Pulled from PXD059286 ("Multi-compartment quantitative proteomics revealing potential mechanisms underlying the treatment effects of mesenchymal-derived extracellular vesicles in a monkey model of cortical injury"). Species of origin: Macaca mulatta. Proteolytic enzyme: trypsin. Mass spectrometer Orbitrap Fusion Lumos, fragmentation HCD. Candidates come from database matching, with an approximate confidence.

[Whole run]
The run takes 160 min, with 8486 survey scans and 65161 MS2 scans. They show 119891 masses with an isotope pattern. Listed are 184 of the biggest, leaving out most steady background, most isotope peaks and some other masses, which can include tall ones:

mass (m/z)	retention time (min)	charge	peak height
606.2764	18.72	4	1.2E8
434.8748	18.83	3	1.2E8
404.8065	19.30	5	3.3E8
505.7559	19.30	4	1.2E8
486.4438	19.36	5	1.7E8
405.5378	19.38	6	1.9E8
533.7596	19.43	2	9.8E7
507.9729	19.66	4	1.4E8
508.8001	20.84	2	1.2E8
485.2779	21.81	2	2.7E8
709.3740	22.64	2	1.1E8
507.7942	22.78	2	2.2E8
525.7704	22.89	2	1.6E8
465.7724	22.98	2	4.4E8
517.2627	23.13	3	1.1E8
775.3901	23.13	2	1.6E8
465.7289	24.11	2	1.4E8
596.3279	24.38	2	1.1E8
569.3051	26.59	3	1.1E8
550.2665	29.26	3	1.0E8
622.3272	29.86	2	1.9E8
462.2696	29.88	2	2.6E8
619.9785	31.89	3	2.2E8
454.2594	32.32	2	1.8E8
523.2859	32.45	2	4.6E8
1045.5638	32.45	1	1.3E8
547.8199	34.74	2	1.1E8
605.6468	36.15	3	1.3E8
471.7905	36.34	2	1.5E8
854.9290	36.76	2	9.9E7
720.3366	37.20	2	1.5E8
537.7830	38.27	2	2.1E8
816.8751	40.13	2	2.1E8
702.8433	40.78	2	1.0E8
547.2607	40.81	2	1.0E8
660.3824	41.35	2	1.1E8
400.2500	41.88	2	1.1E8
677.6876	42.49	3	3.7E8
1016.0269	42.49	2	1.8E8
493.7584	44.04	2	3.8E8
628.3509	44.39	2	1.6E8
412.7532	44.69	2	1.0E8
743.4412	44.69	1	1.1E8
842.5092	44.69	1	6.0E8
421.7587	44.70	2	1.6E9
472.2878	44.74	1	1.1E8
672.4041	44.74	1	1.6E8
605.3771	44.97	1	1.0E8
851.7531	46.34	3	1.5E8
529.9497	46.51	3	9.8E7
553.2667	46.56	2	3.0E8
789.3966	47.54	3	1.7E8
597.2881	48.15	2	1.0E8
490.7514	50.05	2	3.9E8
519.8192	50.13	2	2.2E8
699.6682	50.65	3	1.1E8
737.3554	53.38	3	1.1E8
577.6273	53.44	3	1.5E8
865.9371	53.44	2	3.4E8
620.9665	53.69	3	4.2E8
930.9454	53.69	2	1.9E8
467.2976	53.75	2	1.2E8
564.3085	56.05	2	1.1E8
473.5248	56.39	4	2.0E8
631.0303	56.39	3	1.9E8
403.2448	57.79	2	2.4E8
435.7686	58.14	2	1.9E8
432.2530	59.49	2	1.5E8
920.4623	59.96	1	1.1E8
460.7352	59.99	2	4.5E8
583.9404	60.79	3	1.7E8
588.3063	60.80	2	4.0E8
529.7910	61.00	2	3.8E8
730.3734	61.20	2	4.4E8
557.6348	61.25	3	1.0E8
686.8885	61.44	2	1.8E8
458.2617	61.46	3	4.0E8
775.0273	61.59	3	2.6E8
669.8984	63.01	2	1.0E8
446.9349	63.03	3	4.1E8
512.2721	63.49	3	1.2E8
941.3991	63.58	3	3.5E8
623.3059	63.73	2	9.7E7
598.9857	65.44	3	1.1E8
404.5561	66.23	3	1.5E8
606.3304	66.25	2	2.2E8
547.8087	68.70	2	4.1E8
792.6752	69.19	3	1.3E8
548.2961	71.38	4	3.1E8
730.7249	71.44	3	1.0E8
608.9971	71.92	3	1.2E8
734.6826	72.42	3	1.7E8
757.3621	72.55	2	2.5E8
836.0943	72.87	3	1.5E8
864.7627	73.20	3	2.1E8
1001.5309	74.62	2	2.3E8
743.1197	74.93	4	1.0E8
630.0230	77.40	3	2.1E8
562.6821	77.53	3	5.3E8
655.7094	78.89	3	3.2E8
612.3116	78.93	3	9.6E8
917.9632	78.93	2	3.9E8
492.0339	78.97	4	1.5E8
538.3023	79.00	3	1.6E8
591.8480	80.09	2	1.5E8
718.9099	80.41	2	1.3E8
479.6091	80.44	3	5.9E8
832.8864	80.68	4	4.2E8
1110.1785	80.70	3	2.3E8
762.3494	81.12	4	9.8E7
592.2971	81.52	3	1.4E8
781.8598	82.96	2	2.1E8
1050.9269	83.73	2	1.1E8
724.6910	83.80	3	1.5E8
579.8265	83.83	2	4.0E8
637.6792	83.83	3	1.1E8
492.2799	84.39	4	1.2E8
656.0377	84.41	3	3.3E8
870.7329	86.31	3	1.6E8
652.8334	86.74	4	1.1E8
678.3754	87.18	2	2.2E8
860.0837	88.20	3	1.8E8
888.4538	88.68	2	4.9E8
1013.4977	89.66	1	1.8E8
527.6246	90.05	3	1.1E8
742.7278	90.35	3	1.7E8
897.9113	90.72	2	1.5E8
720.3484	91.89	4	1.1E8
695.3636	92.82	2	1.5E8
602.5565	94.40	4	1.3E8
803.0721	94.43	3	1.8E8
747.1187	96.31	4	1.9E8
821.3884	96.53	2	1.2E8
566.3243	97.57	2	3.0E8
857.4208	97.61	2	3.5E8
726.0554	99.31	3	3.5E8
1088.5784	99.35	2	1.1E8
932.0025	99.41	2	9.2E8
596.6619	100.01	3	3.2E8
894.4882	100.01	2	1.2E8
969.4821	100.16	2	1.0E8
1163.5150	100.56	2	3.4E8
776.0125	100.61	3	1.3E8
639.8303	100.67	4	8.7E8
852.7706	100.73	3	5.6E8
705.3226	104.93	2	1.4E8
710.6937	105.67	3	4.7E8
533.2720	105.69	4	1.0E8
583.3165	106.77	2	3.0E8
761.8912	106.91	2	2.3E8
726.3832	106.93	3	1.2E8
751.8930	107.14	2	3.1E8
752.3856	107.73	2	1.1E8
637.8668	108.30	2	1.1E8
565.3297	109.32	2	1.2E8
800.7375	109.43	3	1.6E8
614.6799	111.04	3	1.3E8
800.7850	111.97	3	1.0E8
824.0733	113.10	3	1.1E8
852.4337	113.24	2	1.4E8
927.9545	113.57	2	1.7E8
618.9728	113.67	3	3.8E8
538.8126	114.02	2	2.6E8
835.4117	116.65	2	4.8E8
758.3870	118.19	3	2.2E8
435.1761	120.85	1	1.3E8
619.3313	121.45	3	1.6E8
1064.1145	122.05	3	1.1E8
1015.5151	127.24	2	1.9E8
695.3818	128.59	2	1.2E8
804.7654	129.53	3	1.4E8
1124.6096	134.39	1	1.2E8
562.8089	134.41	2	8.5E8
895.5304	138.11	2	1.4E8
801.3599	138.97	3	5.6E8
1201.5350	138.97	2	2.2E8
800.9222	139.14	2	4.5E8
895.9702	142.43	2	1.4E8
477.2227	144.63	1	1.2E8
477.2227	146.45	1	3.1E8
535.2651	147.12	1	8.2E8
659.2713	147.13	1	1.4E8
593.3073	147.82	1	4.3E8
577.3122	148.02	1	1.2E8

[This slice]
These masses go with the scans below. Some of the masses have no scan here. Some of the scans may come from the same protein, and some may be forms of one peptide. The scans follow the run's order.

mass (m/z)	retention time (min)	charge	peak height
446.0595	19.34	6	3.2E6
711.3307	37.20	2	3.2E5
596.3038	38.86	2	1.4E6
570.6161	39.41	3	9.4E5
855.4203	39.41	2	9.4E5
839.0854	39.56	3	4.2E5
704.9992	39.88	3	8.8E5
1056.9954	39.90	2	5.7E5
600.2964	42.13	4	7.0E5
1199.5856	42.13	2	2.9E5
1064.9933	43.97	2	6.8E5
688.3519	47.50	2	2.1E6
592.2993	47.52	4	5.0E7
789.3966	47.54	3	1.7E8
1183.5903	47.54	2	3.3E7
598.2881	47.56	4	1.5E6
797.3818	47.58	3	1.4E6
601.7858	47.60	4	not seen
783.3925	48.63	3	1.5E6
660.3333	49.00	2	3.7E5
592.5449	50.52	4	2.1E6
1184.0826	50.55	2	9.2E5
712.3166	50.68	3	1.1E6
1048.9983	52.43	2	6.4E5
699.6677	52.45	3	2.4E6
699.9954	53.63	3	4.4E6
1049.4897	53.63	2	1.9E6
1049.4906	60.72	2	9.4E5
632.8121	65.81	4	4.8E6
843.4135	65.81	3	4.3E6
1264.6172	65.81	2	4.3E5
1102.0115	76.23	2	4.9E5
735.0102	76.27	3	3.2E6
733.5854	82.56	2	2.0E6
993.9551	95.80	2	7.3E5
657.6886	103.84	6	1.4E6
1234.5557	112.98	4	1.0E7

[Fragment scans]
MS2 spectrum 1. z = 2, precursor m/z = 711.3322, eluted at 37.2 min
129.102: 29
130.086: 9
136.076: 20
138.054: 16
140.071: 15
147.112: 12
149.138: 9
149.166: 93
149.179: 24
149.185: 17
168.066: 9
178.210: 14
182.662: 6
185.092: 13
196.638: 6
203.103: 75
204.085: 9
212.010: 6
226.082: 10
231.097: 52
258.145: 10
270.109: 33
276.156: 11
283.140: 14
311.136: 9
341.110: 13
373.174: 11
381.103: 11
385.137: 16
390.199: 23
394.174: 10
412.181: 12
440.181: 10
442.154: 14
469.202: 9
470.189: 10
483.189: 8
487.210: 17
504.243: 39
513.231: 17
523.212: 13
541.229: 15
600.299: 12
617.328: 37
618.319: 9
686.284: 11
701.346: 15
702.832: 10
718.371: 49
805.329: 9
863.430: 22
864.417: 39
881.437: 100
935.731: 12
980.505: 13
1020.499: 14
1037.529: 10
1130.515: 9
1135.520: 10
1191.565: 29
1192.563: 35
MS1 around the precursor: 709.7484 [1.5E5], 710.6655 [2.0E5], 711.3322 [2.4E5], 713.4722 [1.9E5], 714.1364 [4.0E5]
Top hit: TEGD[Dehydrated]GVYTLNNEK
Confidence in the match: 0.85
Source protein: Haptoglobin (HP, H9Z8D4)
Fragment ions: y1-H2O+ 129.102, y1-NH3+ 130.086, Y immonium 136.076, y1+ 147.112, a2+ 203.103, b2+ 231.097, y2-H2O+ 258.145, b3-H2O+ 270.109, y2+ 276.156, internal GD[Dehydrated]GV 311.136, internal EGD[Dehydrated]G 341.110, y3-NH3+ 373.174, b4+ 385.137, y3+ 390.199, b5+ 442.154, y4-NH3+ 487.210, y4+ 504.243, a6+ 513.231, b6-H2O+ 523.212, b6+ 541.229, y5-NH3+ 600.299, y5+ 617.328, b7-H2O+ 686.284, y6-NH3+ 701.346, y6+ 718.371, b8+ 805.329, y7-H2O+ 863.430, y7-NH3+ 864.417, y7+ 881.437, y8+ 980.505, y9-NH3+ 1020.499, y9+ 1037.529, y11+ 1191.565, y11+ iso1 1192.563

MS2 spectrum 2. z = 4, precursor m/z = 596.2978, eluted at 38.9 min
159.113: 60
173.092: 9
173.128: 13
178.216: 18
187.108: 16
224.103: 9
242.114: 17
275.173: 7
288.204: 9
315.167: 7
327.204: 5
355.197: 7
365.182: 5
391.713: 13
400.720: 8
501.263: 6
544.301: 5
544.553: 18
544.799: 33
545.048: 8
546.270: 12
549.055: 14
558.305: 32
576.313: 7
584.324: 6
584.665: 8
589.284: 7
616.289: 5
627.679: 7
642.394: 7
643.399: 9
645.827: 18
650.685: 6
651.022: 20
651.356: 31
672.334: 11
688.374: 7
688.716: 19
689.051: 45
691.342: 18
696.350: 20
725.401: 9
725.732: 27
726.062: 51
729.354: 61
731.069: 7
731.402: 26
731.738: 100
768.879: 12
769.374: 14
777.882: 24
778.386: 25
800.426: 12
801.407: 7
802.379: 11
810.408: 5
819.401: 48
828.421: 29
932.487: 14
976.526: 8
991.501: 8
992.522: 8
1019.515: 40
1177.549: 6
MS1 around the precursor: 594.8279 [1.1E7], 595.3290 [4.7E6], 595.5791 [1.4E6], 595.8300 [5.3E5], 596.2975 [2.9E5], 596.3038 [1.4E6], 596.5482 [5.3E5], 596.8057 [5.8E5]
Top hit: LRTEGDGVYTLNNEKQW[Oxidation]TNK
Confidence in the match: 0.30
Source protein: Haptoglobin (HP, H9Z8D4), if the peptide is right
Fragment ions: y3-NH3++ 173.092, b7++ 365.182, y4-H2O+ 546.270, y9++ 589.284, y10++ 645.827, b6+ 672.334, y11++ 696.350, b7+ 729.354, y12-H2O++ 768.879, y12-NH3++ 769.374, y12++ 777.882, y12++ iso1 778.386, a8+ 800.426, b8-H2O+ 810.408, b8+ 828.421

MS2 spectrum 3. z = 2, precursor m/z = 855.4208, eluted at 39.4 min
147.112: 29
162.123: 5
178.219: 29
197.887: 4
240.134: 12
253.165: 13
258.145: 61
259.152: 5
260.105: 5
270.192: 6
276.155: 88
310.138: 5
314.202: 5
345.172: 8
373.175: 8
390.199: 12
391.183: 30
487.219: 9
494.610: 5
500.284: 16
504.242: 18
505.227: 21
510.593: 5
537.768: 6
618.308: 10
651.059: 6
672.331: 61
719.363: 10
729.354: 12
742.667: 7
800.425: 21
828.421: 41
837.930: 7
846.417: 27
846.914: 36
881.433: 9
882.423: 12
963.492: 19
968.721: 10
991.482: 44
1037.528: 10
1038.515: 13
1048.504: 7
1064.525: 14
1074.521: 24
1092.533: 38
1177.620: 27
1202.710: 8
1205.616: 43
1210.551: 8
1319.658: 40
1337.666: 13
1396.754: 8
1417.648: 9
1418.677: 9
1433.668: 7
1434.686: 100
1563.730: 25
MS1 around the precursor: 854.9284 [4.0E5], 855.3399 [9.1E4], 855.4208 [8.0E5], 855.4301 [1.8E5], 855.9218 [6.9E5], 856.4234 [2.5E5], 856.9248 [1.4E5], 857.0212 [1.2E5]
Top hit: LRTEGDGVYTLNN[Deamidated]EK
Confidence in the match: 0.99
Source protein: Haptoglobin (HP, H9Z8D4)
Fragment ions: y1+ 147.112, b2-NH3+ 253.165, y2-H2O+ 258.145, b2+ 270.192, y2+ 276.155, y3-H2O+ 373.175, y3+ 391.183, y4-H2O+ 487.219, b4+ 500.284, y4+ 505.227, b10-H2O++ 537.768, y5+ 618.308, b6+ 672.331, y6+ 719.363, b7+ 729.354, a8+ 800.425, b8+ 828.421, precursor-H2O++ 846.417, precursor-NH3++ 846.914, y7+ 882.423, a9+ 963.492, b9+ 991.482, y9+ 1038.515, b10-H2O+ 1074.521, b10+ 1092.533, a11+ 1177.620, b11+ 1205.616, y11+ 1210.551, b12+ 1319.658, b13-NH3+ 1417.648, b13+ 1434.686, b14+ 1563.730

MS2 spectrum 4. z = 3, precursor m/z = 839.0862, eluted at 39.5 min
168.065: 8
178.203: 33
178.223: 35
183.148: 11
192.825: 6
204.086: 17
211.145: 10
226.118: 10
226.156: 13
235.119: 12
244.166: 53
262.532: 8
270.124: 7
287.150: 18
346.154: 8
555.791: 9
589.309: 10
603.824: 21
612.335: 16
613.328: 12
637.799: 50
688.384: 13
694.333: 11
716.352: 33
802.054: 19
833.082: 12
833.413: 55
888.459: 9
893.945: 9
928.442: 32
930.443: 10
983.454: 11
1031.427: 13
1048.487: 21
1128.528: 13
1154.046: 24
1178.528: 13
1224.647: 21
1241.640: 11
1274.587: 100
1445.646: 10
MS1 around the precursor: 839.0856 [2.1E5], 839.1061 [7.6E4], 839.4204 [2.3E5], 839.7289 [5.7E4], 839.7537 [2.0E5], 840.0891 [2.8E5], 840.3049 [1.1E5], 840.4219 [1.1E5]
Top hit: QWTNKAVGDKLPEC[Carbamidomethyl]EAVC[Carbamidomethyl]GKPK
Confidence in the match: 0.90
Source protein: Haptoglobin (HP, H9Z8D4)
Fragment ions: internal LP-CO 183.148, internal LP 211.145, y2-H2O+ 226.156, y2+ 244.166, a2+ 287.150, internal C[Carbamidomethyl]GK 346.154, b10-H2O++ 555.791, y5+ 589.309, b11-H2O++ 612.335, y11++ 637.799, y6+ 688.384, y12++ 694.333, precursor-H2O+++ 833.082, precursor-NH3+++ 833.413, y8+ 888.459, y16++ 893.945, b9-NH3+ 983.454, y9+ 1048.487, b11-NH3+ 1224.647, b11+ 1241.640, y11+ 1274.587

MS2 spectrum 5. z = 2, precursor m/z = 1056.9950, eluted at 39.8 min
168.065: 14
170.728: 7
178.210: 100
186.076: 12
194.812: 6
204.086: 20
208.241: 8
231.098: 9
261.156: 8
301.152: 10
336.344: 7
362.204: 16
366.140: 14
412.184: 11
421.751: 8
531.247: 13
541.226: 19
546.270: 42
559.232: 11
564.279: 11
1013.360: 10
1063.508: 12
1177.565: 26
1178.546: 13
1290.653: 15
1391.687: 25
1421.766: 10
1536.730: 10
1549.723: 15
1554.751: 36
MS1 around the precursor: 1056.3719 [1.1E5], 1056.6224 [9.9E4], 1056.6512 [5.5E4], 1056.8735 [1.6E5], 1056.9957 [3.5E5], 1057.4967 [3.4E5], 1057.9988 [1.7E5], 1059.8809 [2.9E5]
Top hit: TEGDGVYTLNNEKQW[Oxidation]TNK
Confidence in the match: 0.90
Source protein: Haptoglobin (HP, H9Z8D4)
Fragment ions: b2+ 231.098, y2+ 261.156, y3+ 362.204, b6-H2O+ 541.226, y4-H2O+ 546.270, b6+ 559.232, y4+ 564.279, y8+ 1063.508, y9+ 1177.565, y10+ 1290.653, y11+ 1391.687, y12-H2O+ 1536.730, b14+ 1549.723, y12+ 1554.751

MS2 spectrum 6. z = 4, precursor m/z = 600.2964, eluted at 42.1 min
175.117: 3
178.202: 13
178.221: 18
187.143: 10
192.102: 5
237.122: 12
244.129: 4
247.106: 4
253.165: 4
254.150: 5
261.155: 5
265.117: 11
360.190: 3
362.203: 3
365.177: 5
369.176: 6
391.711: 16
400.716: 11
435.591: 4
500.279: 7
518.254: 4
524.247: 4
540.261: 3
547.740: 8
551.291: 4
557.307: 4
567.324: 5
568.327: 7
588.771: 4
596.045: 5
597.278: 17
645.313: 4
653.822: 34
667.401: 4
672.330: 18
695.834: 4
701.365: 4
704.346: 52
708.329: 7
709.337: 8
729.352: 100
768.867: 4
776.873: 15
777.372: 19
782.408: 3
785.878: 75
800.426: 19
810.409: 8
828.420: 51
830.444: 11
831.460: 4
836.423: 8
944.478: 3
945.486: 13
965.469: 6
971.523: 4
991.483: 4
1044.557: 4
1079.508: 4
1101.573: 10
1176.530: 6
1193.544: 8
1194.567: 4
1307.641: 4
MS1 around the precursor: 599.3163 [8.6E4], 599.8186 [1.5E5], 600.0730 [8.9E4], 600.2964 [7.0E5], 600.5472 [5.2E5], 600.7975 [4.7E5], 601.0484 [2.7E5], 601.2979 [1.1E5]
Compared with scan 3, this peptide measures about 688.33 Da heavier. Shared peaks include that scan's b4+, b6+, b7+, b8+ and b9+. Moved by the same mass: that scan's y3+ to 1079.508 (y8+ here), y4+ to 1193.544 (y9+ here).
Top hit: LRTEGDGVYTLNNEKQW[Dioxidation]TNK
Confidence in the match: 0.90
Source protein: Haptoglobin (HP, H9Z8D4)
Fragment ions: internal YT-CO 237.122, y2-NH3+ 244.129, internal YT-H2O 247.106, b2-NH3+ 253.165, y2+ 261.155, internal YT 265.117, y3+ 362.203, b7++ 365.177, b4+ 500.279, y8++ 540.261, b5+ 557.307, y9-NH3++ 588.771, precursor-NH3++++ 596.045, y9++ 597.278, y10-NH3++ 645.313, y10++ 653.822, b6+ 672.330, y11-NH3++ 695.834, y11++ 704.346, y5+ 708.329, b7+ 729.352, y12-H2O++ 776.873, y12-NH3++ 777.372, y12++ 785.878, a8+ 800.426, b8-H2O+ 810.409, b8+ 828.420, y6+ 836.423, y7+ 965.469, b9+ 991.483, y8+ 1079.508, y9-NH3+ 1176.530, y9+ 1193.544

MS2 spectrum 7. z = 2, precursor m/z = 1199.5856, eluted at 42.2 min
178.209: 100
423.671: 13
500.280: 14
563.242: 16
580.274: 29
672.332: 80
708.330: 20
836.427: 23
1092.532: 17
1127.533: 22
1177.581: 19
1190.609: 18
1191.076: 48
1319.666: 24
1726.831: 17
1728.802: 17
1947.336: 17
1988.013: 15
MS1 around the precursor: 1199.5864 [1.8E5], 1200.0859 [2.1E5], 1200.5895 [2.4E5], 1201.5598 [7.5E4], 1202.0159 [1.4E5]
Top hit: LRTEGDGVYTLNNEKQW[Dioxidation]TNK
Confidence in the match: 0.40
Source protein: Haptoglobin (HP, H9Z8D4), if the peptide is right
Fragment ions: b4+ 500.280, y4-NH3+ 563.242, y4+ 580.274, b6+ 672.332, y5+ 708.330, y6+ 836.427, b10+ 1092.532, precursor-NH3++ 1191.076, b12+ 1319.666, y14+ 1726.831

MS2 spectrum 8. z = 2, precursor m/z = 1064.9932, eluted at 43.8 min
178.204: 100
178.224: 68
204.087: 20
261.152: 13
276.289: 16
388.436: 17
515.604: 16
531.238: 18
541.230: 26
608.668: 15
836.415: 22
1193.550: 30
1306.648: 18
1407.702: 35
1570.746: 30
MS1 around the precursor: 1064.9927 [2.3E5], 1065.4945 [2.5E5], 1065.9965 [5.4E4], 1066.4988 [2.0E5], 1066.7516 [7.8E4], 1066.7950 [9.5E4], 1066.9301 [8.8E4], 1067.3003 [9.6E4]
Top hit: TEGDGVYTLNNEKQW[Dioxidation]TNK
Confidence in the match: 0.35
Source protein: Haptoglobin (HP, H9Z8D4), if the peptide is right
Fragment ions: y2+ 261.152, b6-H2O+ 541.230, y6+ 836.415, y9+ 1193.550, y10+ 1306.648, y11+ 1407.702, y12+ 1570.746

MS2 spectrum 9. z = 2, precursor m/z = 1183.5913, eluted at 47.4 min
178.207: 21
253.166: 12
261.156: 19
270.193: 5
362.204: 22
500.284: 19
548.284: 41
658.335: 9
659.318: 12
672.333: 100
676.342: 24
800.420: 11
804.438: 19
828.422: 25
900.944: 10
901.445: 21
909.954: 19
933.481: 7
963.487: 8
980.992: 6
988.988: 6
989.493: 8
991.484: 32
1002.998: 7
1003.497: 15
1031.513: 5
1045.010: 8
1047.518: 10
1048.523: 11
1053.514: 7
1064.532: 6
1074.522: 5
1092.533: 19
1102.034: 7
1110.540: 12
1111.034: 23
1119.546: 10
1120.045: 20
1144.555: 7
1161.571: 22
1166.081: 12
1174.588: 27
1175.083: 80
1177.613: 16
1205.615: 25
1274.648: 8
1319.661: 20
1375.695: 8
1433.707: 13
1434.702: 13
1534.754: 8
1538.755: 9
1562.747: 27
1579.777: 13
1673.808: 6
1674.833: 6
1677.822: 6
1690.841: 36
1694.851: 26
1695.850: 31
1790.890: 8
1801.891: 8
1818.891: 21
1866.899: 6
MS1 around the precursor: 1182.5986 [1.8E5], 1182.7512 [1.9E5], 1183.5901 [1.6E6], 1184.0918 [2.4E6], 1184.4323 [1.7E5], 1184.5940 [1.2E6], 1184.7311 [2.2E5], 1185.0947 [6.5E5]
Compared with scan 6, the neutral mass is about 31.99 Da lighter. The peaks in common include that scan's b4+, b6+, b8+, b9+, y2+ and y3+. Moved by the same mass: scan 6's y5+ to 676.342, y6+ to 804.438, y7+ to 933.481, y8+ to 1047.518, y9+ to 1161.571.
Top hit: LRTEGDGVYTLNNEKQWTNK
Confidence in the match: 0.99
Source protein: Haptoglobin (HP, H9Z8D4)
Fragment ions: b2-NH3+ 253.166, y2+ 261.156, b2+ 270.193, y3+ 362.204, b4+ 500.284, y4+ 548.284, y5-H2O+ 658.335, y5-NH3+ 659.318, b6+ 672.333, y5+ 676.342, y6+ 804.438, b8+ 828.422, b16-H2O++ 900.944, b16-NH3++ 901.445, b16++ 909.954, y7+ 933.481, a9+ 963.487, b9+ 991.484, b17++ 1002.998, b17++ iso1 1003.497, b18-NH3++ 1045.010, y8+ 1047.518, y8+ iso1 1048.523, b18++ 1053.514, a10+ 1064.532, b10-H2O+ 1074.522, b10+ 1092.533, b19-NH3++ 1102.034, b19++ 1110.540, b19++ iso1 1111.034, y9+ 1161.571, precursor-H2O++ 1174.588, precursor-NH3++ 1175.083, b11+ 1205.615, y10+ 1274.648, b12+ 1319.661, y11+ 1375.695, b13+ 1433.707, b13+ iso1 1434.702, a14+ 1534.754, y12+ 1538.755, b14+ 1562.747, b15-NH3+ 1673.808, y14-NH3+ 1677.822, b15+ 1690.841, y14+ 1694.851, y14+ iso1 1695.850, b16+ 1818.891, y16+ 1866.899

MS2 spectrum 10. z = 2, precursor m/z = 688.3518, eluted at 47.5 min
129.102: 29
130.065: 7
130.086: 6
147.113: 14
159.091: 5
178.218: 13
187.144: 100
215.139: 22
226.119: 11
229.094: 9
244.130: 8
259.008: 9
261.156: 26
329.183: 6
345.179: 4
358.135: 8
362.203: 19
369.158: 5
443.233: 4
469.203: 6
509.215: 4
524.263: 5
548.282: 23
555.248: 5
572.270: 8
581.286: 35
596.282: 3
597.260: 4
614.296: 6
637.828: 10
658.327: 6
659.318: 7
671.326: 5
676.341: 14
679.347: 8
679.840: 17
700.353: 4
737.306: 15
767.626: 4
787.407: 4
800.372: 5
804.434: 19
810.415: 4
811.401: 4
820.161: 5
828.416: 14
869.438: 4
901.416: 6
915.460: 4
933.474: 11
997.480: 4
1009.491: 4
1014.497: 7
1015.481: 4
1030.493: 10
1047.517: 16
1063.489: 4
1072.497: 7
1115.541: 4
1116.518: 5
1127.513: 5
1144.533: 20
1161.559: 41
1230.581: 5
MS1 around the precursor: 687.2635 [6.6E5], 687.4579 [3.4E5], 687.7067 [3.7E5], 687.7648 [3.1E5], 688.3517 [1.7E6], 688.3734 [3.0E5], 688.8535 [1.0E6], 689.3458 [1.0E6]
Compared with scan 9, the neutral mass is about 990.48 Da lighter. Shared peaks include that scan's y2+, y3+, y4+, y5+, y6+, y7+, y8+ and y9+. Shifted by that mass: that scan's b11+ to 215.139 (b2+ here), b12+ to 329.183 (b3+ here), b14+ to 572.270 (b5+ here), b15+ to 700.353 (b6+ here), b16+ to 828.416 (b7+ here).
Top hit: TLNNEKQWTNK
Confidence in the match: 0.99
Source protein: Haptoglobin (HP, H9Z8D4)
Fragment ions: y1-H2O+ 129.102, y1-NH3+ 130.086, y1+ 147.113, W immonium 159.091, a2+ 187.144, b2+ 215.139, internal NN 229.094, y2-NH3+ 244.130, y2+ 261.156, b3+ 329.183, y3-NH3+ 345.179, internal NNE 358.135, y3+ 362.203, y8++ 524.263, y4+ 548.282, b5-NH3+ 555.248, b5+ 572.270, y9++ 581.286, y10++ 637.828, y5-H2O+ 658.327, y5-NH3+ 659.318, y5+ 676.341, precursor-H2O++ 679.347, precursor-NH3++ 679.840, b6+ 700.353, y6-NH3+ 787.407, y6+ 804.434, b7-H2O+ 810.415, b7-NH3+ 811.401, b7+ 828.416, y7-H2O+ 915.460, y7+ 933.474, b8-NH3+ 997.480, b8+ 1014.497, y8-NH3+ 1030.493, y8+ 1047.517, b9+ 1115.541, y9-NH3+ 1144.533, y9+ 1161.559

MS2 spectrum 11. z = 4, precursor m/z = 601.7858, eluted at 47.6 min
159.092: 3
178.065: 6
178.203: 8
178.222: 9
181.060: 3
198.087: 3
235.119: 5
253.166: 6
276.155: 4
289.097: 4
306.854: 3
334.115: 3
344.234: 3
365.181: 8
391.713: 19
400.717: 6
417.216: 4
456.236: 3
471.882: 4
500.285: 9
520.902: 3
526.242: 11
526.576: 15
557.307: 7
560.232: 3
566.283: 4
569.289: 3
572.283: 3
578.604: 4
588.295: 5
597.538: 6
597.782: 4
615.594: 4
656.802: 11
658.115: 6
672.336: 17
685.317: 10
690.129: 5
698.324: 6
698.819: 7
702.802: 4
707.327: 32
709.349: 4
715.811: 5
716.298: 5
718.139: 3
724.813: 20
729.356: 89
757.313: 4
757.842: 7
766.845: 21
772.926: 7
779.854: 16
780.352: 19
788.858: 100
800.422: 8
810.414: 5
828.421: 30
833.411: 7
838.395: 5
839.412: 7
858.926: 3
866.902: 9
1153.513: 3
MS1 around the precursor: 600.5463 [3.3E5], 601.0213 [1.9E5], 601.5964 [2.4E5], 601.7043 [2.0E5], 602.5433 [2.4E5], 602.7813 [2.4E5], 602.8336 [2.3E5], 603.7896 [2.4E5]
Top hit: LRTEGDGVYTLNNEKQWTNK + a calcium ion in place of two protons (+37.947 Da) (site open)
Confidence in the match: 0.40
Source protein: Haptoglobin (HP, H9Z8D4), if the peptide is right
Fragment ions: W immonium 159.092, b2-NH3+ 253.166, b7++ 365.181, y11+++ 471.882, b4+ 500.285, y12+++ 526.242, y12+++ iso1 526.576, b5+ 557.307, precursor-NH3++++ 597.538, y10++ 656.802, b6+ 672.336, y11-H2O++ 698.324, y11-NH3++ 698.819, y11++ 707.327, b7+ 729.356, y12-H2O++ 779.854, y12-NH3++ 780.352, y12++ 788.858, b8-H2O+ 810.414, b8+ 828.421, y13++ 838.395, y14++ 866.902

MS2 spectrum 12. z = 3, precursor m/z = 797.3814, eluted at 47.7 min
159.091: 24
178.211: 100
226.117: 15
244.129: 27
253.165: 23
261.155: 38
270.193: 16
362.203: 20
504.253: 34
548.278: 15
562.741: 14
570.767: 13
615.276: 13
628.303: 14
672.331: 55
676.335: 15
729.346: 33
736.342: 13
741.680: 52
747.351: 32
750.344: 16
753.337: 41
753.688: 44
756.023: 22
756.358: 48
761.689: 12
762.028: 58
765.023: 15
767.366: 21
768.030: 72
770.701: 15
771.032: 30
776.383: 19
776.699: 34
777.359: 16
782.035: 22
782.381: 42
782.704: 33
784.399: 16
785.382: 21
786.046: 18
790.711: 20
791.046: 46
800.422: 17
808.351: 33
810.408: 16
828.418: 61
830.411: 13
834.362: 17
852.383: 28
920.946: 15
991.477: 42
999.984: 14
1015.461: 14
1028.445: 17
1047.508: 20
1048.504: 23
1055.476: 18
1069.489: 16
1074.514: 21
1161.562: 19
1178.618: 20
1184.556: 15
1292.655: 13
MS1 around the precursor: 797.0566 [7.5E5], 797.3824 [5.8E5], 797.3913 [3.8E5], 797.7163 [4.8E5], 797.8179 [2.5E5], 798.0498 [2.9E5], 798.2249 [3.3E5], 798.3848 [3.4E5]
Against scan 9, this peptide measures about 23.95 Da heavier. Recurring here: scan 9's b2+, y2+, y3+, y4+, y5+, y8+ and y9+. Moved by the same mass: that scan's b8+ to 852.383, b9+ to 1015.461.
Top hit: LRTEGDGVYTLNNEKQWTNK with an aluminium ion in place of three protons (+23.958 Da) (unlocalised)
Confidence in the match: 0.90
Source protein: Haptoglobin (HP, H9Z8D4)
Fragment ions: W immonium 159.091, y2-NH3+ 244.129, b2-NH3+ 253.165, y2+ 261.155, b2+ 270.193, y3+ 362.203, y4+ 548.278, y5+ 676.335, b13++ 729.346, y13-H2O++ 810.408, b8-H2O+ 834.362, b8+ 852.383, b9+ 1015.461, y8+ 1047.508, y8+ iso1 1048.504, y9+ 1161.562

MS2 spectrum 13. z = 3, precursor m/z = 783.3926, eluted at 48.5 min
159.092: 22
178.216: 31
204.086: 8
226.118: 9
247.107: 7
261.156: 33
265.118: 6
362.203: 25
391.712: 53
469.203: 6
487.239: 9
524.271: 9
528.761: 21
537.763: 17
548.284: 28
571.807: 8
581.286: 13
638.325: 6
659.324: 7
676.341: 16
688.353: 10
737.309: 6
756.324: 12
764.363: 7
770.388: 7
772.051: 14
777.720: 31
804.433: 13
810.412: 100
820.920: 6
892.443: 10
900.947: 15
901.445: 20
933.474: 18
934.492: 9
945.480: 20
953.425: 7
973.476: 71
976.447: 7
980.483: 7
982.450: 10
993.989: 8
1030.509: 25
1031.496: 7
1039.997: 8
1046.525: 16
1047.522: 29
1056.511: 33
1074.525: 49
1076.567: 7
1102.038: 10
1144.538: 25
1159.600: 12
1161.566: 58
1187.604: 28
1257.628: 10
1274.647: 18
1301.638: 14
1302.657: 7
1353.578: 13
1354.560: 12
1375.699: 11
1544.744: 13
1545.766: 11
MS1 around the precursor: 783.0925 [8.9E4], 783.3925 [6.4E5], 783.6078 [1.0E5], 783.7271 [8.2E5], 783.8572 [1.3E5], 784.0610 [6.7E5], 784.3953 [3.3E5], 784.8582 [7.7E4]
Top hit: LRTEGD[Dehydrated]GVYTLNNEKQWTNK
Confidence in the match: 0.45
Next best: LRT[Dehydrated]EGDGVYTLNNEKQWTNK (0.30); LRTE[Dehydrated]GDGVYTLNNEKQWTNK (0.15)
Source protein: Haptoglobin (HP, H9Z8D4)
Fragment ions (best match): W immonium 159.092, internal YT-H2O 247.107, y2+ 261.156, internal YT 265.118, y3+ 362.203, b9++ 487.239, y8++ 524.271, b10-H2O++ 528.761, b10++ 537.763, y4+ 548.284, y9++ 581.286, y5-NH3+ 659.324, y5+ 676.341, y11++ 688.353, b14-NH3++ 764.363, precursor-NH3+++ 777.720, y6+ 804.433, b8+ 810.412, b16-NH3++ 892.443, b16++ 900.947, b16++ iso1 901.445, y7+ 933.474, a9+ 945.480, b9+ 973.476, b17++ 993.989, y18++ 1039.997, a10+ 1046.525, y8+ 1047.522, b10-H2O+ 1056.511, b10+ 1074.525, y9-NH3+ 1144.538, y9+ 1161.566, b11+ 1187.604, y10-NH3+ 1257.628, y10+ 1274.647, b12+ 1301.638, y11+ 1375.699, b14+ 1544.744

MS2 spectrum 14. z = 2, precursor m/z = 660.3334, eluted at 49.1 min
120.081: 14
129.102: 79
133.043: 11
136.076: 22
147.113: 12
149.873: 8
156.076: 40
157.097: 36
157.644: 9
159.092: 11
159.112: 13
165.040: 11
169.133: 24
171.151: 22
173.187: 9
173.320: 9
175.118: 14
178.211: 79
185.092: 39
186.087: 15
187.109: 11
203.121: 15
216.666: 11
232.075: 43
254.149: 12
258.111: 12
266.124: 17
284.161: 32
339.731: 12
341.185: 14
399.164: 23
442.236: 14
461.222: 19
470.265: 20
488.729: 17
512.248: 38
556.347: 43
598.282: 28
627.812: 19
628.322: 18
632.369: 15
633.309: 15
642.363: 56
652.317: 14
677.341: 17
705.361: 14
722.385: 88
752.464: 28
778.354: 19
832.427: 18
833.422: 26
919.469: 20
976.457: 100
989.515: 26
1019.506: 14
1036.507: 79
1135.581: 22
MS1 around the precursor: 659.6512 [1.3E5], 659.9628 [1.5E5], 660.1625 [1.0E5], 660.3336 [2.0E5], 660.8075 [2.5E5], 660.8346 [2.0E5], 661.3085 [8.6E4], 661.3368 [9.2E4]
Top hit: SPVGEQPILNEH
Confidence in the match: 0.99
Source protein: a variant or close relative of Haptoglobin (HP, H9Z8D4)
Fragment ions: y1+ 156.076, a2+ 157.097, b2+ 185.092, internal PVG 254.149, b3+ 284.161, b4+ 341.185, y3+ 399.164, internal ILNE 470.265, y4+ 512.248, b6+ 598.282, y6-NH3+ 705.361, y6+ 722.385, y7-H2O+ 832.427, y7-NH3+ 833.422, y9+ 1036.507, y10+ 1135.581

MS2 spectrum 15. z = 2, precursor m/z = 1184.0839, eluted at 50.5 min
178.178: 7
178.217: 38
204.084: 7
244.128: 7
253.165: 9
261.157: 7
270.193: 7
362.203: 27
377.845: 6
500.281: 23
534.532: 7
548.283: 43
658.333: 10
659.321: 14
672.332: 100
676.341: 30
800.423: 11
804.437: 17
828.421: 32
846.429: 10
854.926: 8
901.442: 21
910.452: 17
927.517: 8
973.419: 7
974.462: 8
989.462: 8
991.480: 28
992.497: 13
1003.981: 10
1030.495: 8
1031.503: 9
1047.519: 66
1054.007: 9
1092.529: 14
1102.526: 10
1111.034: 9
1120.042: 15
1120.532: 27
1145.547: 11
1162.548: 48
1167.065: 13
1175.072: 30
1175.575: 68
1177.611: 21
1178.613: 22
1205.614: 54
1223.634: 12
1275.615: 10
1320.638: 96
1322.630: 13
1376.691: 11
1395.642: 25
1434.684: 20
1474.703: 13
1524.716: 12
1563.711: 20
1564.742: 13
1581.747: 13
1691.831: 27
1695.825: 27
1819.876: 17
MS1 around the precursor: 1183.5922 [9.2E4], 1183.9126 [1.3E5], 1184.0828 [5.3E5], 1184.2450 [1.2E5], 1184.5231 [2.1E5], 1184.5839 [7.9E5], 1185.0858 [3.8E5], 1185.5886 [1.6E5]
Compared with scan 9, this peptide measures about 0.99 Da heavier. Shared peaks include that scan's b10+, b11+, y2+, y3+, y4+, y5+, y6+ and y8+. Moved by the same mass: that scan's b12+ to 1320.638, b13+ to 1434.684, b14+ to 1563.711, b15+ to 1691.831, b16+ to 1819.876.
Top hit: LRTEGDGVYTLN[Deamidated]NEKQWTNK
Confidence in the match: 0.99
Source protein: Haptoglobin (HP, H9Z8D4)
Fragment ions: y2-NH3+ 244.128, b2-NH3+ 253.165, y2+ 261.157, b2+ 270.193, y3+ 362.203, b4+ 500.281, y4+ 548.283, y5-H2O+ 658.333, y5-NH3+ 659.321, b6+ 672.332, y5+ 676.341, a8+ 800.423, y6+ 804.437, b8+ 828.421, b16-H2O++ 901.442, b16++ 910.452, b9-NH3+ 974.462, b9+ 991.480, y8-NH3+ 1030.495, y8-NH3+ iso1 1031.503, y8+ 1047.519, b18++ 1054.007, b10+ 1092.529, b19-NH3++ 1102.526, b19++ 1111.034, y9+ 1162.548, precursor-H2O++ 1175.072, precursor-NH3++ 1175.575, b11+ 1205.614, y10+ 1275.615, b12+ 1320.638, y11+ 1376.691, b13+ 1434.684, b14+ 1563.711, b15+ 1691.831, y14+ 1695.825, b16+ 1819.876

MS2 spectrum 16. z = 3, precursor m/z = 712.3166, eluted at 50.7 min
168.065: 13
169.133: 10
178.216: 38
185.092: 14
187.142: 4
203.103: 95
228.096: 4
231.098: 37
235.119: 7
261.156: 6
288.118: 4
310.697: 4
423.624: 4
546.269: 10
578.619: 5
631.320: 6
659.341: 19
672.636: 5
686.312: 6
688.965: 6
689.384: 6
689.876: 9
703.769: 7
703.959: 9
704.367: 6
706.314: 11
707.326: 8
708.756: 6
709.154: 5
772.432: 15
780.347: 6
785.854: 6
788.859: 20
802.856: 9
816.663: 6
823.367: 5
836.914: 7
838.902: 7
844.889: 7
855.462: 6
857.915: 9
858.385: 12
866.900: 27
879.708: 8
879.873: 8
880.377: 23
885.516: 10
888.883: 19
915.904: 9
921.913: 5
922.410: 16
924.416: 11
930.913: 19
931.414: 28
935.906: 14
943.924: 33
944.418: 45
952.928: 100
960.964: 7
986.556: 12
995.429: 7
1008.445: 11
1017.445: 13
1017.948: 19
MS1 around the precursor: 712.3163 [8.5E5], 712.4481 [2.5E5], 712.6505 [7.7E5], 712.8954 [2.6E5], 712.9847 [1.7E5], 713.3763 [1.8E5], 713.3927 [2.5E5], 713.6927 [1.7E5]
Top hit: TEGDGVYTLNNEKQWTNK plus a calcium ion in place of two protons (+37.947 Da), site not determined
Confidence in the match: 0.40
Source protein: Haptoglobin (HP, H9Z8D4), if the peptide is right
Fragment ions: a2+ 203.103, b2+ 231.098, y2+ 261.156, b3+ 288.118, precursor-H2O+++ 706.314, y11++ 707.326, y12-NH3++ 780.347, y12++ 788.859, y14-NH3++ 858.385, y14++ 866.900, y15-NH3++ 915.904, y15++ 924.416, y16-H2O++ 943.924, y16-NH3++ 944.418, y16++ 952.928, y17-H2O++ 1008.445, y17++ 1017.445, y17++ iso1 1017.948

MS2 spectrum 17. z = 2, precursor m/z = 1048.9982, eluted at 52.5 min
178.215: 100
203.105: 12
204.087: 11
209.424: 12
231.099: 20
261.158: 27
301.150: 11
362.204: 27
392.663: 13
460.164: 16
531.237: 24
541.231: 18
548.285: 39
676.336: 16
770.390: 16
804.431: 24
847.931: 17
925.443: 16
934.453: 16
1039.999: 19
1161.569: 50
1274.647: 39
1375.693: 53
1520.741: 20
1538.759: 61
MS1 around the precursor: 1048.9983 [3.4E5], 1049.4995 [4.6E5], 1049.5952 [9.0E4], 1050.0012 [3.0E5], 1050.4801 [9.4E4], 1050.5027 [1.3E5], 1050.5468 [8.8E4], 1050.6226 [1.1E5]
Compared with scan 5, the neutral mass is about 15.99 Da lighter. Recurring here: that scan's b2+, y2+ and y3+. Shifted by that mass: that scan's y4+ to 548.285, y9+ to 1161.569, y10+ to 1274.647, y11+ to 1375.693, y12+ to 1538.759.
Top hit: TEGDGVYTLNNEKQWTNK
Confidence in the match: 0.99
Source protein: Haptoglobin (HP, H9Z8D4)
Fragment ions: a2+ 203.105, b2+ 231.099, y2+ 261.158, y3+ 362.204, b5+ 460.164, b6-H2O+ 541.231, y4+ 548.285, y5+ 676.336, y6+ 804.431, y14++ 847.931, y16-NH3++ 925.443, precursor-H2O++ 1039.999, y9+ 1161.569, y10+ 1274.647, y11+ 1375.693, y12-H2O+ 1520.741, y12+ 1538.759

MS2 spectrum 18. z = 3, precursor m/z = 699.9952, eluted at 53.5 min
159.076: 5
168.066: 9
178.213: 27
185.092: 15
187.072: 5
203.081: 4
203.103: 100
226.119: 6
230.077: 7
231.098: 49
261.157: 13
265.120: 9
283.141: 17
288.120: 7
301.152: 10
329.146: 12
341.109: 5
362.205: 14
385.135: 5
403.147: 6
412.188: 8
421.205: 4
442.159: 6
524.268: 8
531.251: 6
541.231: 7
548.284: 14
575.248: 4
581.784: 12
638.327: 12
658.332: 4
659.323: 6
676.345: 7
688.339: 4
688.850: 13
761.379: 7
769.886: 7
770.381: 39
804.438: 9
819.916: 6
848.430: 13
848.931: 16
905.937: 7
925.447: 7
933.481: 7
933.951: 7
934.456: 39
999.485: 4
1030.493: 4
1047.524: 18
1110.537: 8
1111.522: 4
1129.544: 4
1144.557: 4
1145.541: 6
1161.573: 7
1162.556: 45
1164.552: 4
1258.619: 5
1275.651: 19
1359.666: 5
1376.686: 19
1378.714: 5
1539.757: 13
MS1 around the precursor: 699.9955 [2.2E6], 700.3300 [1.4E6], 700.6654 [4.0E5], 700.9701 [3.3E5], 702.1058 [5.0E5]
Relative to scan 17, the neutral mass is about 0.98 Da heavier. The peaks in common include that scan's b2+, y2+, y3+, y4+, y5+ and y6+. Shifted by that mass, divided by the ion's charge: scan 17's y9+ to 1162.556, y10+ to 1275.651, y11+ to 1376.686, y12+ to 1539.757, y14++ to 848.430.
Top hit: TEGDGVYTLN[Deamidated]NEKQWTNK
Confidence in the match: 0.98
Source protein: Haptoglobin (HP, H9Z8D4)
Fragment ions: internal EG-CO 159.076, internal EG 187.072, a2+ 203.103, internal N[Deamidated]N 230.077, b2+ 231.098, y2+ 261.157, internal YT 265.120, b3+ 288.120, internal GDGV 329.146, y3+ 362.205, b4-H2O+ 385.135, b4+ 403.147, b5-H2O+ 442.159, y8++ 524.268, y4-NH3+ 531.251, b6-H2O+ 541.231, y4+ 548.284, y9++ 581.784, y10++ 638.327, y5-H2O+ 658.332, y5-NH3+ 659.323, y5+ 676.345, y11++ 688.850, y12-H2O++ 761.379, y12++ 770.381, y6+ 804.438, y13++ 819.916, y14++ 848.430, y14++ iso1 848.931, y15++ 905.937, y16-H2O++ 925.447, y7+ 933.481, y16++ 934.456, y8-NH3+ 1030.493, y8+ 1047.524, y9-H2O+ 1144.557, y9-NH3+ 1145.541, y9+ 1162.556, y10-NH3+ 1258.619, y10+ 1275.651, y11-NH3+ 1359.666, y11+ 1376.686, y12+ 1539.757

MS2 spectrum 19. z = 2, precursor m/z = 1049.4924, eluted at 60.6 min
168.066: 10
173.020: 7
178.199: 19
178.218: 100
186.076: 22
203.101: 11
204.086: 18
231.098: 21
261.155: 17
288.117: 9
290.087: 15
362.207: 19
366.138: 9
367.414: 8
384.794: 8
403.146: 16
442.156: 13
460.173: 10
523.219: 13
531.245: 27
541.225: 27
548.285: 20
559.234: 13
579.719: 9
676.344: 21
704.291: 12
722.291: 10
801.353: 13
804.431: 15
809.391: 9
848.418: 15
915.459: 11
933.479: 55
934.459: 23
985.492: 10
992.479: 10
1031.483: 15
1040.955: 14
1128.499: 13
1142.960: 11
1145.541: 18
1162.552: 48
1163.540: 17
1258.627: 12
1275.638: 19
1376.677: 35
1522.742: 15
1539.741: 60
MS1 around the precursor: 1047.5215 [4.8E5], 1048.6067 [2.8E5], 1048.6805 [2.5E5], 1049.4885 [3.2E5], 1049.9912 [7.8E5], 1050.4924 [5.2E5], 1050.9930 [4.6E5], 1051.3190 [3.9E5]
Same neutral mass as scan 18, at another charge, but 7 min later. A modification may sit on another residue here, which would move the fragments between the two sites. Recurring here: that scan's y6+, y7+, y9+, y10+, y11+, y12+, y14++ and y16++.
Top hit: TEGDGVYTLNN[Deamidated]EKQWTNK
Confidence in the match: 0.98
Source protein: Haptoglobin (HP, H9Z8D4)
Fragment ions: a2+ 203.101, b2+ 231.098, y2+ 261.155, b3+ 288.117, y3+ 362.207, b4+ 403.146, b5-H2O+ 442.156, b5+ 460.173, a6+ 531.245, b6-H2O+ 541.225, y4+ 548.285, b6+ 559.234, y5+ 676.344, b7-H2O+ 704.291, b7+ 722.291, y6+ 804.431, y14++ 848.418, y7-H2O+ 915.459, y7+ 933.479, y16++ 934.459, y8-NH3+ 1031.483, y9-NH3+ 1145.541, y9+ 1162.552, y10-NH3+ 1258.627, y10+ 1275.638, y11+ 1376.677, y12-NH3+ 1522.742, y12+ 1539.741

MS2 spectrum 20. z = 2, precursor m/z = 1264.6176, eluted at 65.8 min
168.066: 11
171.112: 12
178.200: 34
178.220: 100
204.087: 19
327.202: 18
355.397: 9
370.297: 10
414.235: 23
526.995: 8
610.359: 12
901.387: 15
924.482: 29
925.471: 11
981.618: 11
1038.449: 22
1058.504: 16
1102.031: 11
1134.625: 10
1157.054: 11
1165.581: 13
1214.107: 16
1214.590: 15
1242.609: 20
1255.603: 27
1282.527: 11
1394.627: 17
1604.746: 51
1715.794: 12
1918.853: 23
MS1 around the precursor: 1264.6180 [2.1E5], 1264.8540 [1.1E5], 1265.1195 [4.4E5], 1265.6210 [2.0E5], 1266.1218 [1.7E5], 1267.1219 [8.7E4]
Top hit: TPKSPVGEQPILNEHTFC[Carbamidomethyl]AGMSK
Confidence in the match: 0.90
Source protein: a variant or close relative of Haptoglobin (HP, H9Z8D4)
Fragment ions: a2+ 171.112, b3+ 327.202, b4+ 414.235, b6+ 610.359, y8+ 901.387, b9+ 924.482, y9+ 1038.449, b11+ 1134.625, y21-NH3++ 1157.054, y21++ 1165.581, y22++ 1214.107, precursor-H2O++ 1255.603, y12+ 1394.627, y14+ 1604.746, y15-NH3+ 1715.794, y17+ 1918.853

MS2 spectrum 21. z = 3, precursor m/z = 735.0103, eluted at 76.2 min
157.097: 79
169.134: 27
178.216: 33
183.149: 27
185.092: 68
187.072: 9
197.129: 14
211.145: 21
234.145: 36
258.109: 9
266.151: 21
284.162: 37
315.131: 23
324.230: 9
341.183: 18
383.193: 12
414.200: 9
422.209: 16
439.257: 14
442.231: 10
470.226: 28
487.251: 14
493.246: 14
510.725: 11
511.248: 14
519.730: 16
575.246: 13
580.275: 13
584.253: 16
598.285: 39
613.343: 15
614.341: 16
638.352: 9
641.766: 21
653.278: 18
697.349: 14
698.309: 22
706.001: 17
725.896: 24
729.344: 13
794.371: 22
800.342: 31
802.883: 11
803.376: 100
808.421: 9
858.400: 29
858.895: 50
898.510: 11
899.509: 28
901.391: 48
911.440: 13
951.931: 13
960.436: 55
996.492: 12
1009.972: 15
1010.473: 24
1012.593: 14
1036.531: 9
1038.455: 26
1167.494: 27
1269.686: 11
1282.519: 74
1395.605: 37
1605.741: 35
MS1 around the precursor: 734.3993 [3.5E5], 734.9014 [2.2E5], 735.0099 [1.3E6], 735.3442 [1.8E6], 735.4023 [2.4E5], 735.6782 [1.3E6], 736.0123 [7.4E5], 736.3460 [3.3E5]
Relative to scan 14, this peptide measures about 883.36 Da heavier. Recurring here: that scan's b2+, b3+, b4+ and b6+. Shifted by that mass: scan 14's y3+ to 1282.519 (y11+ here), y4+ to 1395.605 (y12+ here), y6+ to 1605.741 (y14+ here).
Top hit: SPVGEQPILN[Deamidated]EHTFC[Carbamidomethyl]AGMSK
Confidence in the match: 0.98
Source protein: a variant or close relative of Haptoglobin (HP, H9Z8D4)
Fragment ions: a2+ 157.097, internal PV-CO 169.134, internal PI-CO 183.149, b2+ 185.092, internal GE 187.072, internal PV 197.129, internal PI 211.145, y2+ 234.145, internal EQ 258.109, b3-H2O+ 266.151, b3+ 284.162, internal GEQ 315.131, internal PIL 324.230, b4+ 341.183, internal PVGE 383.193, internal VGEQ 414.200, y4+ 422.209, internal PILN[Deamidated] 439.257, a5+ 442.231, b5+ 470.226, y5+ 493.246, y9-H2O++ 510.725, y9++ 519.730, y10-H2O++ 575.246, b6-H2O+ 580.275, y10++ 584.253, b6+ 598.285, y11++ 641.766, y6+ 653.278, y12++ 698.309, y19+++ 706.001, precursor-NH3+++ 729.344, y14-H2O++ 794.371, y7+ 800.342, y14++ 803.376, b8+ 808.421, y15-H2O++ 858.400, y15-NH3++ 858.895, y8+ 901.391, y17-NH3++ 951.931, y17++ 960.436, y18++ 1009.972, y18++ iso1 1010.473, b10+ 1036.531, y9+ 1038.455, y10+ 1167.494, y11+ 1282.519, y12+ 1395.605, y14+ 1605.741

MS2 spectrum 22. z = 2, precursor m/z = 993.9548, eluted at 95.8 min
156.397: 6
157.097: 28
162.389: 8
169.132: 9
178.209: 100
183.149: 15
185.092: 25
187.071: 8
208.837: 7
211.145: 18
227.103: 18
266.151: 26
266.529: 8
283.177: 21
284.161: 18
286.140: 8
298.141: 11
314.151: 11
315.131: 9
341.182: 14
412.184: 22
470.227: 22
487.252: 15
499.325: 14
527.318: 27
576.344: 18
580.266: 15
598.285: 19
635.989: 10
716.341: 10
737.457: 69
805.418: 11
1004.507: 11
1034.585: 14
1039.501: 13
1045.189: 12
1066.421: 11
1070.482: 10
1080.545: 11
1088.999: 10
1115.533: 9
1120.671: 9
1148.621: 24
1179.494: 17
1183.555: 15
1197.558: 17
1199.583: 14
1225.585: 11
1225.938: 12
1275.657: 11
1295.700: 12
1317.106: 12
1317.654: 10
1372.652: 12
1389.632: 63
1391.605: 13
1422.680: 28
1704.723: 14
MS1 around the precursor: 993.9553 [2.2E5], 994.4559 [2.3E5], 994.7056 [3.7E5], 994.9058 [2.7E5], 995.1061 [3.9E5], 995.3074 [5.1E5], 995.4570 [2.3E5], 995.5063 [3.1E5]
Against scan 14, this peptide measures about 667.24 Da heavier. The peaks in common include that scan's b2+, b3+, b4+ and b6+. Moved by the same mass: that scan's y3+ to 1066.421 (y9+ here), y4+ to 1179.494 (y10+ here), y6+ to 1389.632 (y12+ here).
Top hit: SPVGEQPILNEHTFC[Carbamidomethyl]AGM
Confidence in the match: 0.90
Source protein: a variant or close relative of Haptoglobin (HP, H9Z8D4)
Fragment ions: a2+ 157.097, b2+ 185.092, b3-H2O+ 266.151, b3+ 284.161, internal VGE 286.140, internal GEQ 315.131, b4+ 341.182, internal GEQP 412.184, b5+ 470.227, b6-H2O+ 580.266, b6+ 598.285, y9+ 1066.421, y10+ 1179.494, y12+ 1389.632

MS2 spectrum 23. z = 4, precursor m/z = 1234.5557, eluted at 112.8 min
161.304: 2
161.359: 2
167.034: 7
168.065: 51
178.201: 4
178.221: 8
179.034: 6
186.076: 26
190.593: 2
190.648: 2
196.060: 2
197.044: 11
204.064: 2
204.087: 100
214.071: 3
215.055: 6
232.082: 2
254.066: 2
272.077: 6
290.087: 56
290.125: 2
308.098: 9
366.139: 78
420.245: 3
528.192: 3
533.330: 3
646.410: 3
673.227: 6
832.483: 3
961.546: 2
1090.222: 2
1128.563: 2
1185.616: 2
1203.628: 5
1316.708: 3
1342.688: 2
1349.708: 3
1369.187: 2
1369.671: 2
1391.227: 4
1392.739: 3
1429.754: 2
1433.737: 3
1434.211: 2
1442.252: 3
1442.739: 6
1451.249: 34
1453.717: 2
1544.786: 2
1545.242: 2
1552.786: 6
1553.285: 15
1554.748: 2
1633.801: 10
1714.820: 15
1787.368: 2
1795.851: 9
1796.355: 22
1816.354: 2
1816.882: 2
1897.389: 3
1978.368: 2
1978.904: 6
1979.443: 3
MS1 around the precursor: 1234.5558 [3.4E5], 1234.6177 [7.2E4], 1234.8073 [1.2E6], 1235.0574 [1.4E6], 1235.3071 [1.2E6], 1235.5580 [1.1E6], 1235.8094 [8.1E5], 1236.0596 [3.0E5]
Top hit: MVSRHN[Glycan:HexNAc4Hex5NeuGc2]LTTGATLINEQWLLTTAK
Confidence in the match: 0.90
Source protein: a variant or close relative of Haptoglobin (HP, H9Z8D4)
Fragment ions: HexNAc-2H2O 168.065, HexNAc-H2O 186.076, HexNAc 204.087, NeuGc-H2O 290.087, NeuGc 308.098, HexHexNAc 366.139, y4+ 420.245, Hex2HexNAc 528.192, y5+ 533.330, y6+ 646.410, y7+ 832.483, y10-H2O+ 1185.616, y10+ 1203.628, y11+ 1316.708, Y0++ 1349.708, Y1++ 1451.249, Y2++ 1552.786, Y2++ iso1 1553.285, Y3++ 1633.801, Y4++ 1714.820, Y5++ 1795.851, Y5++ iso1 1796.355

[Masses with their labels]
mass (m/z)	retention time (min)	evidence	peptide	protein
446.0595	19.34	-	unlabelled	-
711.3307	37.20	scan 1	TEGD[Dehydrated]GVYTLNNEK	Haptoglobin (H9Z8D4)
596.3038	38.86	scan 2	LRTEGDGVYTLNNEKQW[Oxidation]TNK (only a guess)	Haptoglobin (H9Z8D4), if the peptide is right
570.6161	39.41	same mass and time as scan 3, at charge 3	LRTEGDGVYTLNN[Deamidated]EK	Haptoglobin (H9Z8D4)
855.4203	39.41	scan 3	LRTEGDGVYTLNN[Deamidated]EK	Haptoglobin (H9Z8D4)
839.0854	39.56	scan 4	QWTNKAVGDKLPEC[Carbamidomethyl]EAVC[Carbamidomethyl]GKPK	Haptoglobin (H9Z8D4)
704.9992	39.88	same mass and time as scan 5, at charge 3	TEGDGVYTLNNEKQW[Oxidation]TNK	Haptoglobin (H9Z8D4)
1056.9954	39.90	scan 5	TEGDGVYTLNNEKQW[Oxidation]TNK	Haptoglobin (H9Z8D4)
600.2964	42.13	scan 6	LRTEGDGVYTLNNEKQW[Dioxidation]TNK	Haptoglobin (H9Z8D4)
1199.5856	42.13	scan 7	LRTEGDGVYTLNNEKQW[Dioxidation]TNK (only a guess)	Haptoglobin (H9Z8D4), if the peptide is right
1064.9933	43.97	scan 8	TEGDGVYTLNNEKQW[Dioxidation]TNK (only a guess)	Haptoglobin (H9Z8D4), if the peptide is right
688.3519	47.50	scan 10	TLNNEKQWTNK	Haptoglobin (H9Z8D4)
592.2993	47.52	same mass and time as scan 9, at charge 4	LRTEGDGVYTLNNEKQWTNK	Haptoglobin (H9Z8D4)
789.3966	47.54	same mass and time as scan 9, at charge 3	LRTEGDGVYTLNNEKQWTNK	Haptoglobin (H9Z8D4)
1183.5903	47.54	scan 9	LRTEGDGVYTLNNEKQWTNK	Haptoglobin (H9Z8D4)
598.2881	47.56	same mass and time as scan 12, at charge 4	LRTEGDGVYTLNNEKQWTNK plus an aluminium ion in place of three protons (+23.958 Da), site not determined	Haptoglobin (H9Z8D4)
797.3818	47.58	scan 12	LRTEGDGVYTLNNEKQWTNK, carrying an aluminium ion in place of three protons (+23.958 Da) at an undetermined site	Haptoglobin (H9Z8D4)
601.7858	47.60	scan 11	LRTEGDGVYTLNNEKQWTNK + a calcium ion in place of two protons (+37.947 Da) (site open) (only a guess)	Haptoglobin (H9Z8D4), if the peptide is right
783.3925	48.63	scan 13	LRTEGD[Dehydrated]GVYTLNNEKQWTNK (site uncertain)	Haptoglobin (H9Z8D4)
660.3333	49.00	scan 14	SPVGEQPILNEH	a variant or close relative of Haptoglobin (H9Z8D4)
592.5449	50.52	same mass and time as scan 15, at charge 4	LRTEGDGVYTLN[Deamidated]NEKQWTNK	Haptoglobin (H9Z8D4)
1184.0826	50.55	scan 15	LRTEGDGVYTLN[Deamidated]NEKQWTNK	Haptoglobin (H9Z8D4)
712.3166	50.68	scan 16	TEGDGVYTLNNEKQWTNK with a calcium ion in place of two protons (+37.947 Da) (unlocalised) (only a guess)	Haptoglobin (H9Z8D4), if the peptide is right
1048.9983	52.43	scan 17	TEGDGVYTLNNEKQWTNK	Haptoglobin (H9Z8D4)
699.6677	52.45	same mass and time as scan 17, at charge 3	TEGDGVYTLNNEKQWTNK	Haptoglobin (H9Z8D4)
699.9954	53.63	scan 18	TEGDGVYTLN[Deamidated]NEKQWTNK	Haptoglobin (H9Z8D4)
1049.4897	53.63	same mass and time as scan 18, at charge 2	TEGDGVYTLN[Deamidated]NEKQWTNK	Haptoglobin (H9Z8D4)
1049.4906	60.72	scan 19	TEGDGVYTLNN[Deamidated]EKQWTNK	Haptoglobin (H9Z8D4)
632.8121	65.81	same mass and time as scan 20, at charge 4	TPKSPVGEQPILNEHTFC[Carbamidomethyl]AGMSK	a variant or close relative of Haptoglobin (H9Z8D4)
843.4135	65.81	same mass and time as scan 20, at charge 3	TPKSPVGEQPILNEHTFC[Carbamidomethyl]AGMSK	a variant or close relative of Haptoglobin (H9Z8D4)
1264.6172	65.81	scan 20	TPKSPVGEQPILNEHTFC[Carbamidomethyl]AGMSK	a variant or close relative of Haptoglobin (H9Z8D4)
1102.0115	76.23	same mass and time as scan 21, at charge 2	SPVGEQPILN[Deamidated]EHTFC[Carbamidomethyl]AGMSK	a variant or close relative of Haptoglobin (H9Z8D4)
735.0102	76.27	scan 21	SPVGEQPILN[Deamidated]EHTFC[Carbamidomethyl]AGMSK	a variant or close relative of Haptoglobin (H9Z8D4)
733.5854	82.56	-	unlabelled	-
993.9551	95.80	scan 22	SPVGEQPILNEHTFC[Carbamidomethyl]AGM	a variant or close relative of Haptoglobin (H9Z8D4)
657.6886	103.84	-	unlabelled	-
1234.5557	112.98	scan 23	MVSRHN[Glycan:HexNAc4Hex5NeuGc2]LTTGATLINEQWLLTTAK	a variant or close relative of Haptoglobin (H9Z8D4)

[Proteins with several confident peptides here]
- Scans 1, 3, 4, 5, 6, 9, 10, 12, 13, 14, 15, 17, 18, 19, 20, 21, 22 and 23: 11 peptides of Haptoglobin (HP, H9Z8D4) or of its close relatives. Scans 2, 7, 8, 11 and 16 may belong here too.